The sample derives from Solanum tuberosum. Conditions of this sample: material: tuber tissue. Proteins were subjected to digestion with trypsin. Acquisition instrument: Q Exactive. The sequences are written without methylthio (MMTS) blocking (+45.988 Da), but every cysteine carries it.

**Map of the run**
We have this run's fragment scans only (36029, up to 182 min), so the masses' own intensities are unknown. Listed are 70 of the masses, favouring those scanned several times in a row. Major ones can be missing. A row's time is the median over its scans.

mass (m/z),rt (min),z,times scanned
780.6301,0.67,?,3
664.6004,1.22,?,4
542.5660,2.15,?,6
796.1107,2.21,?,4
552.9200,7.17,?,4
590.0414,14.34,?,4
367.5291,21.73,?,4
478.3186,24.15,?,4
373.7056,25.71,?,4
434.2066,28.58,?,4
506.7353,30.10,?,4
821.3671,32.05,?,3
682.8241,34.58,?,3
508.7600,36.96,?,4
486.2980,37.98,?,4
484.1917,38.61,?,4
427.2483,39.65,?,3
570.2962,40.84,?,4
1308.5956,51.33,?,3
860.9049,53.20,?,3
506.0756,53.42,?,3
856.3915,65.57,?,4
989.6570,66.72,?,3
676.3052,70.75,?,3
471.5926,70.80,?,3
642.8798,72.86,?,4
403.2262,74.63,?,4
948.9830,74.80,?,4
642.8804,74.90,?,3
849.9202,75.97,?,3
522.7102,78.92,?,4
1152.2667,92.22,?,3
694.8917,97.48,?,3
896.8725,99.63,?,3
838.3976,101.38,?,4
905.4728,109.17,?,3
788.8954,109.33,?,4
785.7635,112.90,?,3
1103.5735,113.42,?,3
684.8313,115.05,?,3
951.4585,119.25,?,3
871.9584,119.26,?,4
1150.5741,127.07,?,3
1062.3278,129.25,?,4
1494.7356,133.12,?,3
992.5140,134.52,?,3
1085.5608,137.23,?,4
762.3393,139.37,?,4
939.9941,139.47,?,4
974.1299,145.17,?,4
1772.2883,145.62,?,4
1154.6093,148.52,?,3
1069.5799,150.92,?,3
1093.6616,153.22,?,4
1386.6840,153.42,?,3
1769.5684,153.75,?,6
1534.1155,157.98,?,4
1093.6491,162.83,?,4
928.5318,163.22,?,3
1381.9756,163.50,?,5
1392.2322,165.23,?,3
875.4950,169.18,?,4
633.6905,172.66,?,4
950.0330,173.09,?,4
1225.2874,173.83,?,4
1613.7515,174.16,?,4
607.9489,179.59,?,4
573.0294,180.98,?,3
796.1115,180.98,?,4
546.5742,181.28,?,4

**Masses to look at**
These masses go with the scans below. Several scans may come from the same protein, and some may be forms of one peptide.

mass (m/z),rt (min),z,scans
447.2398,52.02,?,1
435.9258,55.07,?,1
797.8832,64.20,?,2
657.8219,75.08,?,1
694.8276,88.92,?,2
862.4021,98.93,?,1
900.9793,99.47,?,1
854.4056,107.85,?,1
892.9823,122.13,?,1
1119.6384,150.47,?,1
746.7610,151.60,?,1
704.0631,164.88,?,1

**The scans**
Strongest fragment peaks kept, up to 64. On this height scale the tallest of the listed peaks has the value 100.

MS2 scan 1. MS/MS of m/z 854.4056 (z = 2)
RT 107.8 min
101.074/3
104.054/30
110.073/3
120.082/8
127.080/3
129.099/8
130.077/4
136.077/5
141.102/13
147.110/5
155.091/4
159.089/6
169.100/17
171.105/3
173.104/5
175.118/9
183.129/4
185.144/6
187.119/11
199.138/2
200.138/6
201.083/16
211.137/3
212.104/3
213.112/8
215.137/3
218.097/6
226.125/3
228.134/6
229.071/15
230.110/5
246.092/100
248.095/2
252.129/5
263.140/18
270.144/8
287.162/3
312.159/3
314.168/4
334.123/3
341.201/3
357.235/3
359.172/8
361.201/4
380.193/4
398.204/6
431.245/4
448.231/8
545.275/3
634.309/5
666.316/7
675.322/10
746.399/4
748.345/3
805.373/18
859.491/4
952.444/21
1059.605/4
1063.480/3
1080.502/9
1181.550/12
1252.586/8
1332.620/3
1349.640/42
Explained peaks: 175.118 -> y1 +R, 361.201 -> y2 +W, 448.231 -> y3 +S, 634.309 -> y4 +W, 805.373 -> y6 +GN, 952.444 -> y7 +F, 1080.502 -> y8 +Q, 1181.550 -> y9 +T, 1252.586 -> y10 +A, 1349.640 -> y11 +P, 675.322 -> y11++, 246.092 -> b2 +MN, 359.172 -> b3 +I, 1063.480 -> y8-NH3, 1332.620 -> y11-NH3, 666.316 -> y11-H2O++, 218.097 -> a2, 200.138 -> internal NI-CO, 228.134 -> internal NI, 270.144 -> internal PAT, 398.204 -> internal PATQ, 545.275 -> internal PATQF, 104.054 -> imm(M), 120.082 -> imm(F), 159.089 -> imm(W)
Peptide: MNIPATQFGNWSWR, confident
From: 4-alpha-glucanotransferase, chloroplastic/amyloplastic (DPEP, Q06801)

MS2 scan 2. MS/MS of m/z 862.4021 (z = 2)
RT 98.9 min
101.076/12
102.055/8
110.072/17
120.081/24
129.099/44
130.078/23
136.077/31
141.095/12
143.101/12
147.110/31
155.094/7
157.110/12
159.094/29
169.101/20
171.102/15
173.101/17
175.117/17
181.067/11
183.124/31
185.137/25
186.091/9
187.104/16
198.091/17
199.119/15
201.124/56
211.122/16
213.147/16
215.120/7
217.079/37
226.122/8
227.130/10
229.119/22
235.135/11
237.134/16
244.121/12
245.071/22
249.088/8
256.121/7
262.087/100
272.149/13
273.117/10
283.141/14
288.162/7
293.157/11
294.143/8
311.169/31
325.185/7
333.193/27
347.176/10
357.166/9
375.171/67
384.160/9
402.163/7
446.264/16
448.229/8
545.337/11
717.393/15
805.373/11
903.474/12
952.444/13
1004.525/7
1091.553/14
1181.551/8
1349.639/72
Compared with scan 1, this peptide measures about 15.99 Da heavier. The peaks in common include that scan's y1, y3, y6, y7, y9 and y11. Moved by the same mass: that scan's b2 to 262.087, b3 to 375.171.
Explained peaks: 175.117 -> y1 +R, 448.229 -> y3 +SW, 805.373 -> y6 +GNW, 952.444 -> y7 +F, 1181.551 -> y9 +TQ, 1349.639 -> y11 +PA, 262.087 -> b2 +M[Oxidation]N, 375.171 -> b3 +I, 157.110 -> y1-H2O, 311.169 -> b3-CH4SO, 347.176 -> a3, 325.185 -> internal NIP, 120.081 -> imm(F), 159.094 -> imm(W)
Peptide: M[Oxidation]NIPATQFGNWSWR, confident
From: 4-alpha-glucanotransferase, chloroplastic/amyloplastic (DPEP, Q06801)

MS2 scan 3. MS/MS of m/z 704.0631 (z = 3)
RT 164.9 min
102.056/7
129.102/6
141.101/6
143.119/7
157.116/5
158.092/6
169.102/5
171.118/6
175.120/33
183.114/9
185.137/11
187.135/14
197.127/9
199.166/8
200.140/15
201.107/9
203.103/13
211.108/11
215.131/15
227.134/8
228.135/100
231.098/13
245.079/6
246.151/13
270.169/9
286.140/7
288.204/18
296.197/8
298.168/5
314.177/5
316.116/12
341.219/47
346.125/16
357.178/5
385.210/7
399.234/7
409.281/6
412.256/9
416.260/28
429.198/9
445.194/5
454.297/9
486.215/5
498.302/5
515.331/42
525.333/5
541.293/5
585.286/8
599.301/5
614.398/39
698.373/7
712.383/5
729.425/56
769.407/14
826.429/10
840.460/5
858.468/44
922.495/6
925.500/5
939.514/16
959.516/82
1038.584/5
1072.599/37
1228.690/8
Explained peaks: 175.120 -> y1 +R, 288.204 -> y2 +L, 416.260 -> y3 +Q, 515.331 -> y4 +V, 614.398 -> y5 +V, 729.425 -> y6 +D, 858.468 -> y7 +E, 959.516 -> y8 +T, 1072.599 -> y9 +I, 1228.690 -> y11 +GV, 228.135 -> b2 +IN, 341.219 -> b3 +I, 769.407 -> b7, 939.514 -> b9 +LG, 1038.584 -> b10 +V, 158.092 -> y1-NH3, 399.234 -> y3-NH3, 498.302 -> y4-NH3, 840.460 -> y7-H2O, 211.108 -> b2-NH3, 922.495 -> b9-NH3, 200.140 -> a2, 203.103 -> internal TE-CO, 231.098 -> internal TE, 245.079 -> internal ED, 286.140 -> internal DLG, 316.116 -> internal AED, 346.125 -> internal TED, 385.210 -> internal DLGV, 412.256 -> internal NIIA, 429.198 -> internal IAED, 445.194 -> internal TEDV, 102.056 -> imm(E)
Peptide: INIIAEDLGVITEDVVQLR, confident
From: 4-alpha-glucanotransferase, chloroplastic/amyloplastic (DPEP, Q06801)

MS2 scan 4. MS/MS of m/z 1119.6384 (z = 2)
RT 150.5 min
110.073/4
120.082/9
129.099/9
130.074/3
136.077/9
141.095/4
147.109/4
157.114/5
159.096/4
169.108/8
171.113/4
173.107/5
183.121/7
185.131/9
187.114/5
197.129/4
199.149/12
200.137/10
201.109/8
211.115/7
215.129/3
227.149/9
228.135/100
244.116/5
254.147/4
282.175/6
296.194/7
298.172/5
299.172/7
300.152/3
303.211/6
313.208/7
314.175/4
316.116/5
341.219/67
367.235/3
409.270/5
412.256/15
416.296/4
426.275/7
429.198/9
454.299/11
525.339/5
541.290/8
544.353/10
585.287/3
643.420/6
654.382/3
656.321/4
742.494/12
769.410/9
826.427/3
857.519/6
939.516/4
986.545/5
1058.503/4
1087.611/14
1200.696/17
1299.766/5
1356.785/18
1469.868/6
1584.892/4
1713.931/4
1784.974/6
Relative to scan 3, this peptide measures about 128.09 Da heavier. The peaks in common include scan 3's b2, b3, b7 and b9. Moved by the same mass: scan 3's y1 to 303.211 (y2 here), y2 to 416.296 (y3 here), y3 to 544.353 (y4 here), y4 to 643.420 (y5 here), y5 to 742.494 (y6 here).
Explained peaks: 303.211 -> y2 +RK, 416.296 -> y3 +L, 544.353 -> y4 +Q, 643.420 -> y5 +V, 742.494 -> y6 +V, 857.519 -> y7 +D, 1087.611 -> y9 +TE, 1200.696 -> y10 +I, 1299.766 -> y11 +V, 1356.785 -> y12 +G, 1469.868 -> y13 +L, 1584.892 -> y14 +D, 1713.931 -> y15 +E, 1784.974 -> y16 +A, 228.135 -> b2 +IN, 341.219 -> b3 +I, 454.299 -> b4 +I, 525.339 -> b5 +A, 654.382 -> b6 +E, 769.410 -> b7 +D, 939.516 -> b9 +LG, 200.137 -> a2, 171.113 -> internal LG, 316.116 -> internal AED, 412.256 -> internal NIIA, 429.198 -> internal IAED
Peptide: INIIAEDLGVITEDVVQLRK, confident
From: 4-alpha-glucanotransferase, chloroplastic/amyloplastic (DPEP, Q06801)

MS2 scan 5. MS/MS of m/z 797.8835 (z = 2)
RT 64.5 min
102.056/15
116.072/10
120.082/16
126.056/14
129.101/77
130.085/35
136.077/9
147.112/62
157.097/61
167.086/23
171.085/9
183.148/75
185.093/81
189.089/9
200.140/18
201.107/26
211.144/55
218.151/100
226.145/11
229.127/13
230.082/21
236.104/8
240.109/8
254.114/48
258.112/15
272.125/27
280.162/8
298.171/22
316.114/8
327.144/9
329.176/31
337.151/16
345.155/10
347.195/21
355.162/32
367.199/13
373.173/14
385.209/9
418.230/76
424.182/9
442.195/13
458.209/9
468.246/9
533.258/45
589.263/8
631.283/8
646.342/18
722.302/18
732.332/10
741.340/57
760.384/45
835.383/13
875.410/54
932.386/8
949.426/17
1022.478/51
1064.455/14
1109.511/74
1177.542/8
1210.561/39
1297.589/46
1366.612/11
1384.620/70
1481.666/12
Explained peaks: 147.112 -> y1 +K, 218.151 -> y2 +A, 347.195 -> y3 +E, 418.230 -> y4 +A, 533.258 -> y5 +D, 646.342 -> y6 +L, 760.384 -> y7 +N, 875.410 -> y8 +D, 1022.478 -> y9 +F, 1109.511 -> y10 +S, 1210.561 -> y11 +T, 1297.589 -> y12 +S, 1384.620 -> y13 +S, 1481.666 -> y14 +P, 741.340 -> y14++, 211.144 -> b2 +IP, 298.171 -> b3 +S, 385.209 -> b4 +S, 835.383 -> b8, 949.426 -> b9 +N, 1177.542 -> b11 +LD, 129.101 -> y1-H2O, 130.085 -> y1-NH3, 200.140 -> y2-H2O, 1366.612 -> y13-H2O, 732.332 -> y14-H2O++, 280.162 -> b3-H2O, 367.199 -> b4-H2O, 468.246 -> b5-H2O, 183.148 -> a2, 157.097 -> internal PS-CO, 185.093 -> internal PS, 189.089 -> internal ST, 254.114 -> internal PSS-H2O, 272.125 -> internal PSS, 316.114 -> internal DAE, 373.173 -> internal PSST, 102.056 -> imm(E), 120.082 -> imm(F)
Peptide: IPSSTSFDNLDAEAK, confident
From: 4-alpha-glucanotransferase, chloroplastic/amyloplastic (DPEP, Q06801)

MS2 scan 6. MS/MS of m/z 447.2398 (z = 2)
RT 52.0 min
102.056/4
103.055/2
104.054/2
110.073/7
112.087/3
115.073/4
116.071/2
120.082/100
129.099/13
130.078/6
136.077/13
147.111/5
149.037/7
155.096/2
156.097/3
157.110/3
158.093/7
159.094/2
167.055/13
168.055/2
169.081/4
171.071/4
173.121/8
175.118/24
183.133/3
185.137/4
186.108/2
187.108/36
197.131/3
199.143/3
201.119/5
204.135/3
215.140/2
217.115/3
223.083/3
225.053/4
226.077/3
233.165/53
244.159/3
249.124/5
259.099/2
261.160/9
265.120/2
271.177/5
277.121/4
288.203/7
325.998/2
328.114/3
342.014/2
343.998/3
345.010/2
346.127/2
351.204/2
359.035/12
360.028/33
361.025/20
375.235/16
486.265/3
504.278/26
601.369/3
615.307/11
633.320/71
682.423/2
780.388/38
Explained peaks: 175.118 -> y1 +R, 288.203 -> y2 +L, 375.235 -> y3 +S, 504.278 -> y4 +E, 633.320 -> y5 +E, 780.388 -> y6 +F, 261.160 -> b2 +LF, 157.110 -> y1-H2O, 158.093 -> y1-NH3, 271.177 -> y2-NH3, 486.265 -> y4-H2O, 615.307 -> y5-H2O, 233.165 -> a2, 249.124 -> internal FE-CO, 277.121 -> internal FE, 328.114 -> internal EES-H2O, 346.127 -> internal EES, 102.056 -> imm(E), 112.087 -> imm(R-NH3), 120.082 -> imm(F), 159.094 -> y1-NH3 iso1
Peptide: LFEESLR, confident
From: arginine--tRNA ligase (KY290_012335, A0ABQ7W547)

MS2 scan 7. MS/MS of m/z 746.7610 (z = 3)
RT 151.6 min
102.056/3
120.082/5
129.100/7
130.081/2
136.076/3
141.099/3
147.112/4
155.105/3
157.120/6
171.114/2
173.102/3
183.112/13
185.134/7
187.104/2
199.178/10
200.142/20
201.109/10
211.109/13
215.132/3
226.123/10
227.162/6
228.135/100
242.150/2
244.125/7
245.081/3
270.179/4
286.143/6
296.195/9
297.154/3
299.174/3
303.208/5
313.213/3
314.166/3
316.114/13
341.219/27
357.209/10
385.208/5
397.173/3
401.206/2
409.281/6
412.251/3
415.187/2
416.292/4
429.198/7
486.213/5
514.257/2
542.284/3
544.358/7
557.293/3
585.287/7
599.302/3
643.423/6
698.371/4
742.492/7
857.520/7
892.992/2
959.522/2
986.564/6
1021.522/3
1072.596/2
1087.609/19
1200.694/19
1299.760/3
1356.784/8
Same neutral mass as scan 4, in a different charge state. The peaks in common include scan 4's y4, y5, y6, y7, y9, y10, y11 and y12.
Explained peaks: 147.112 -> y1 +K, 416.292 -> y3 +LR, 544.358 -> y4 +Q, 643.423 -> y5 +V, 742.492 -> y6 +V, 857.520 -> y7 +D, 986.564 -> y8 +E, 1087.609 -> y9 +T, 1200.694 -> y10 +I, 1299.760 -> y11 +V, 1356.784 -> y12 +G, 892.992 -> y16++, 228.135 -> b2 +IN, 341.219 -> b3 +I, 211.109 -> b2-NH3, 200.142 -> a2, 171.114 -> internal LG, 242.150 -> internal QL, 270.179 -> internal LGV, 316.114 -> internal AED, 385.208 -> internal DLGV, 429.198 -> internal IAED, 102.056 -> imm(E)
Peptide: INIIAEDLGVITEDVVQLRK, confident
From: 4-alpha-glucanotransferase, chloroplastic/amyloplastic (DPEP, Q06801)

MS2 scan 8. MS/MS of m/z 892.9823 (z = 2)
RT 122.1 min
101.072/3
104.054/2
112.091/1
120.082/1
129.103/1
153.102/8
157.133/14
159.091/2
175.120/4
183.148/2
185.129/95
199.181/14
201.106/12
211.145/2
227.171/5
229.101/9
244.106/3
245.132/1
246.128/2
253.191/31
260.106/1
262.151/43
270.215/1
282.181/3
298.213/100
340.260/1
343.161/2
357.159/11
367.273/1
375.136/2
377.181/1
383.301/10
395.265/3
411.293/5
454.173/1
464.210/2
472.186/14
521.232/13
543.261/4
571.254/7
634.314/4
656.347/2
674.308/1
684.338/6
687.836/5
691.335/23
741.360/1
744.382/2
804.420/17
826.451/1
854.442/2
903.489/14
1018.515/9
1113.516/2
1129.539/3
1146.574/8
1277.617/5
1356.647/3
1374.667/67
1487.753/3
Explained peaks: 175.120 -> y1 +R, 262.151 -> y2 +S, 377.181 -> y3 +D, 464.210 -> y4 +S, 521.232 -> y5 +G, 634.314 -> y6 +L, 691.335 -> y7 +G, 804.420 -> y8 +L, 903.489 -> y9 +V, 1018.515 -> y10 +D, 1146.574 -> y11 +Q, 1277.617 -> y12 +M, 1374.667 -> y13 +P, 687.836 -> y13++, 1487.753 -> y14 +I, 744.382 -> y14++, 185.129 -> b2 +IA, 298.213 -> b3 +I, 411.293 -> b4 +I, 674.308 -> y7-NH3, 1129.539 -> y11-NH3, 1356.647 -> y13-H2O, 157.133 -> a2, 270.215 -> a3, 383.301 -> a4, 183.148 -> internal IP-CO, 201.106 -> internal PM-CO, 211.145 -> internal IP, 229.101 -> internal PM, 260.106 -> internal MQ, 343.161 -> internal QDV, 357.159 -> internal PMQ, 375.136 -> internal MQD, 395.265 -> internal AIIP, 472.186 -> internal PMQD, 571.254 -> internal PMQDV, 684.338 -> internal PMQDVL, 101.072 -> imm(Q), 104.054 -> imm(M)
Peptide: IAIIPMQDVLGLGSDSR, confident
From: 4-alpha-glucanotransferase, chloroplastic/amyloplastic (DPEP, Q06801)

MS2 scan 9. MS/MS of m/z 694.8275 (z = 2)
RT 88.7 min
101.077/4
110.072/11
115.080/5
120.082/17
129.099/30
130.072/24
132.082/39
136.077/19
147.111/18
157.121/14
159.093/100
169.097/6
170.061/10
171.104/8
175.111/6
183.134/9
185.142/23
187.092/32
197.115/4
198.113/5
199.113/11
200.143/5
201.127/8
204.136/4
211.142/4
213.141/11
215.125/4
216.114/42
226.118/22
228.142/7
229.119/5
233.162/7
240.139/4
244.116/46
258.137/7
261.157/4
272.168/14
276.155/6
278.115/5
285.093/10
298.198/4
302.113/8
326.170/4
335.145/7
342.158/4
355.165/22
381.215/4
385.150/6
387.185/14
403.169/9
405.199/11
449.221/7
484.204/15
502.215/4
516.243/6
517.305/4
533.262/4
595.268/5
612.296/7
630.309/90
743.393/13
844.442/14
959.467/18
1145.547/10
Explained peaks: 147.111 -> y1 +K, 276.155 -> y2 +E, 405.199 -> y3 +E, 533.262 -> y4 +Q, 630.309 -> y5 +P, 743.393 -> y6 +L, 844.442 -> y7 +T, 959.467 -> y8 +D, 1145.547 -> y9 +W, 387.185 -> y3-H2O, 612.296 -> y5-H2O, 216.114 -> a2, 484.204 -> internal PQEE, 516.243 -> internal WDTL, 159.093 -> imm(W)
Peptide: GWWDTLPQEEK, confident
From: 4-alpha-glucanotransferase, chloroplastic/amyloplastic (DPEP, Q06801)

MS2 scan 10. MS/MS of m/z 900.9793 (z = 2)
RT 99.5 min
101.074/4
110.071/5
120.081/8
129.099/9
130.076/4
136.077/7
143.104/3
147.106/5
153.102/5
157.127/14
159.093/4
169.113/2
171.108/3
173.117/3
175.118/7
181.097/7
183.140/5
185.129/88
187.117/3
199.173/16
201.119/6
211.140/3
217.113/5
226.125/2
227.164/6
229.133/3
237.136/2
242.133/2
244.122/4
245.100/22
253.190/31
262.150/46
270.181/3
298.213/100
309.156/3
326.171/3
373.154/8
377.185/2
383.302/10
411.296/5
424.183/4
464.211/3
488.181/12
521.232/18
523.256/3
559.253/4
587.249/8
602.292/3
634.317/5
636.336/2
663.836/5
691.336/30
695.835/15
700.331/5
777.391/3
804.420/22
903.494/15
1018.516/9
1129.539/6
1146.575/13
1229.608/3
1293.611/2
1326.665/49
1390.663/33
Relative to scan 8, the neutral mass is about 15.99 Da heavier. Recurring here: scan 8's y4, y5, y6, y7, y8, y9, y10 and y11. Moved by the same mass, divided by the ion's charge: that scan's y12 to 1293.611, y13 to 1390.663, y13++ to 695.835.
Explained peaks: 175.118 -> y1 +R, 262.150 -> y2 +S, 464.211 -> y4 +SD, 521.232 -> y5 +G, 634.317 -> y6 +L, 691.336 -> y7 +G, 804.420 -> y8 +L, 903.494 -> y9 +V, 1018.516 -> y10 +D, 1146.575 -> y11 +Q, 1293.611 -> y12 +M[Oxidation], 1390.663 -> y13 +P, 695.835 -> y13++, 185.129 -> b2 +IA, 298.213 -> b3 +I, 411.296 -> b4 +I, 1129.539 -> y11-NH3, 1229.608 -> y12-CH4SO, 1326.665 -> y13-CH4SO, 663.836 -> y13-CH4SO++, 383.302 -> a4, 270.181 -> internal VLG, 373.154 -> internal PM[Oxidation]Q, 488.181 -> internal PM[Oxidation]QD, 587.249 -> internal PM[Oxidation]QDV, 700.331 -> internal PM[Oxidation]QDVL
Peptide: IAIIPM[Oxidation]QDVLGLGSDSR, confident
From: 4-alpha-glucanotransferase, chloroplastic/amyloplastic (DPEP, Q06801)

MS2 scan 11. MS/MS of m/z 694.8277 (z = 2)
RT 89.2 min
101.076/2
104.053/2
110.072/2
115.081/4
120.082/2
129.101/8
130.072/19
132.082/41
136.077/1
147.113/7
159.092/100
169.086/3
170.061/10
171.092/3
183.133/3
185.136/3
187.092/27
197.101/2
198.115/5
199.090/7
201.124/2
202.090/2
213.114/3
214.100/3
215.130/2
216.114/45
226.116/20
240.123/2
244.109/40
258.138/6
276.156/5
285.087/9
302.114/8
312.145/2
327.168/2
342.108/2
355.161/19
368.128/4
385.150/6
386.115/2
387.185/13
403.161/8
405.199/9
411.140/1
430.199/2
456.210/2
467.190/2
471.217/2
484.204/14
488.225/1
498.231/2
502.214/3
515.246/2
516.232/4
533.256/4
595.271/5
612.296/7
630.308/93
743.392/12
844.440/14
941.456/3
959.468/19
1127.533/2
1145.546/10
The same precursor as scan 9. Shared peaks include that scan's y2, y3, y4, y5, y6, y7, y8 and y9.
Explained peaks: 147.113 -> y1 +K, 276.156 -> y2 +E, 405.199 -> y3 +E, 533.256 -> y4 +Q, 630.308 -> y5 +P, 743.392 -> y6 +L, 844.440 -> y7 +T, 959.468 -> y8 +D, 1145.546 -> y9 +W, 244.109 -> b2 +GW, 129.101 -> y1-H2O, 387.185 -> y3-H2O, 515.246 -> y4-H2O, 516.232 -> y4-NH3, 612.296 -> y5-H2O, 941.456 -> y8-H2O, 1127.533 -> y9-H2O, 216.114 -> a2, 302.114 -> internal WD, 355.161 -> internal PQE, 385.150 -> internal WDT-H2O, 403.161 -> internal WDT, 484.204 -> internal PQEE, 159.092 -> imm(W)
Peptide: GWWDTLPQEEK, confident
From: 4-alpha-glucanotransferase, chloroplastic/amyloplastic (DPEP, Q06801)

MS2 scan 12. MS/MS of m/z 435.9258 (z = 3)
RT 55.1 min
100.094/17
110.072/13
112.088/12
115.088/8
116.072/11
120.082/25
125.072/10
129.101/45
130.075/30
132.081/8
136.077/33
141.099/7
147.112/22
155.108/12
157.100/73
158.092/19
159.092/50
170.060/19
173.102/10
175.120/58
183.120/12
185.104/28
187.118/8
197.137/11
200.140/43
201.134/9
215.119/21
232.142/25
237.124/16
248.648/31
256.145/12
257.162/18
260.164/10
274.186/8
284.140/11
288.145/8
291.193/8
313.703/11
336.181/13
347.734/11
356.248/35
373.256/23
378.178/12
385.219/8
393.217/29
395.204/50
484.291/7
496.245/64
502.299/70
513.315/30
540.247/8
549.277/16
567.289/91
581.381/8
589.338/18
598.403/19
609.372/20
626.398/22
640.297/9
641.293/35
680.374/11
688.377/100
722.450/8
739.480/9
Explained peaks: 175.120 -> y1 +R, 232.142 -> y2 +G, 395.204 -> y3 +Y, 567.289 -> y5 +AT, 680.374 -> y6 +L, 589.338 -> y10++, 513.315 -> b4, 257.162 -> b4++, 626.398 -> b5 +I, 313.703 -> b5++, 739.480 -> b6 +L, 158.092 -> y1-NH3, 378.178 -> y3-NH3, 549.277 -> y5-H2O, 248.648 -> b4-NH3++, 609.372 -> b5-NH3, 722.450 -> b6-NH3, 598.403 -> a5, 385.219 -> internal LRD, 112.088 -> imm(R-NH3), 136.077 -> imm(Y)
Peptide: KLRDILATYGR, confident
From: 4-alpha-glucanotransferase, chloroplastic/amyloplastic (DPEP, Q06801)

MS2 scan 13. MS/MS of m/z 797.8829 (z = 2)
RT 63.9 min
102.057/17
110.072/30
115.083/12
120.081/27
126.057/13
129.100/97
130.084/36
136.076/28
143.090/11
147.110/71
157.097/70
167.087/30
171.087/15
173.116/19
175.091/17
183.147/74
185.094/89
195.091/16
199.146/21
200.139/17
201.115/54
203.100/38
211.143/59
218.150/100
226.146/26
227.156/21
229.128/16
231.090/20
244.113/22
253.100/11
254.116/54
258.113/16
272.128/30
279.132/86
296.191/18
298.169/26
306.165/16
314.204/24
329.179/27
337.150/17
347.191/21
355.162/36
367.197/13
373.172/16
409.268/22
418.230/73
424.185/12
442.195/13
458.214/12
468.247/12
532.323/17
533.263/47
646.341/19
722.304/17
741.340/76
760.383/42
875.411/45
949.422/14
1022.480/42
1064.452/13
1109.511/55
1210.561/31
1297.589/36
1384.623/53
Same precursor as scan 5. The peaks in common include scan 5's y7, y8, y9, y10, y11, y12, y13 and y14++.
Explained peaks: 218.150 -> y2 +AK, 347.191 -> y3 +E, 418.230 -> y4 +A, 646.341 -> y6 +LD, 760.383 -> y7 +N, 875.411 -> y8 +D, 1022.480 -> y9 +F, 1109.511 -> y10 +S, 1210.561 -> y11 +T, 1297.589 -> y12 +S, 1384.623 -> y13 +S, 741.340 -> y14++ +P, 211.143 -> b2 +IP, 949.422 -> b9, 130.084 -> y1-NH3, 200.139 -> y2-H2O, 329.179 -> y3-H2O, 367.197 -> b4-H2O, 468.247 -> b5-H2O, 183.147 -> a2, 157.097 -> internal PS-CO, 185.094 -> internal PS, 373.172 -> internal PSST, 120.081 -> imm(F)
Peptide: IPSSTSFDNLDAEAK, confident
From: 4-alpha-glucanotransferase, chloroplastic/amyloplastic (DPEP, Q06801)

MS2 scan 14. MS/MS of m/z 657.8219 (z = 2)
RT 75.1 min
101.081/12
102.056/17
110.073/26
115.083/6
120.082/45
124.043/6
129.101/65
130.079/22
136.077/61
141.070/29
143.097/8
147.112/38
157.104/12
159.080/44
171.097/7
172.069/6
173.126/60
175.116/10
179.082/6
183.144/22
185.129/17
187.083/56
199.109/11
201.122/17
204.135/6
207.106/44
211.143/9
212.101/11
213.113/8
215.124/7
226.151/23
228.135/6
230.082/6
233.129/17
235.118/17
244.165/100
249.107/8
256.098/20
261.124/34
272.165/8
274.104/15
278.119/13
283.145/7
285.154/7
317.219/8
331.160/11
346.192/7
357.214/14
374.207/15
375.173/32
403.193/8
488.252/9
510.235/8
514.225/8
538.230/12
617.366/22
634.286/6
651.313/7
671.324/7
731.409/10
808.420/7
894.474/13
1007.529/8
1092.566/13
Explained peaks: 147.112 -> y1 +K, 244.165 -> y2 +P, 617.366 -> y5 +PYI, 731.409 -> y6 +N, 894.474 -> y7 +Y, 274.104 -> b3 +GES, 129.101 -> y1-H2O, 374.207 -> internal PYI, 488.252 -> internal NPYI, 538.230 -> internal YNPY, 102.056 -> imm(E), 120.082 -> imm(F), 136.077 -> imm(Y)
Peptide: GESFYNPYIPK, confident
From: arginine--tRNA ligase (KY290_012335, A0ABQ7W547)

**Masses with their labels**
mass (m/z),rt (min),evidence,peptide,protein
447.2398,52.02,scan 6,LFEESLR,arginine--tRNA ligase (A0ABQ7W547)
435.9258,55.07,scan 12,KLRDILATYGR,DPEP
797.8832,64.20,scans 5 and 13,IPSSTSFDNLDAEAK,DPEP
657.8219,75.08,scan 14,GESFYNPYIPK,arginine--tRNA ligase (A0ABQ7W547)
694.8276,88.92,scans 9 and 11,GWWDTLPQEEK,DPEP
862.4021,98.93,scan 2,M[Oxidation]NIPATQFGNWSWR,DPEP
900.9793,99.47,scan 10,IAIIPM[Oxidation]QDVLGLGSDSR,DPEP
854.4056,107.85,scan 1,MNIPATQFGNWSWR,DPEP
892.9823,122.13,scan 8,IAIIPMQDVLGLGSDSR,DPEP
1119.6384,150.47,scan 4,INIIAEDLGVITEDVVQLRK,DPEP
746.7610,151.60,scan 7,INIIAEDLGVITEDVVQLRK,DPEP
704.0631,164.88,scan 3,INIIAEDLGVITEDVVQLR,DPEP

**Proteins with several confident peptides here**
- Scans 1, 2, 3, 4, 5, 7, 8, 9, 10, 11, 12 and 13: 7 peptides of 4-alpha-glucanotransferase, chloroplastic/amyloplastic (DPEP, Q06801). These scans cover residues 415-434, 479-489 and 519-575 of its 576 residues.
- Scans 6 and 14: 2 peptides of arginine--tRNA ligase (KY290_012335, A0ABQ7W547). These scans cover residues 77-83 and 331-341 of its 649 residues.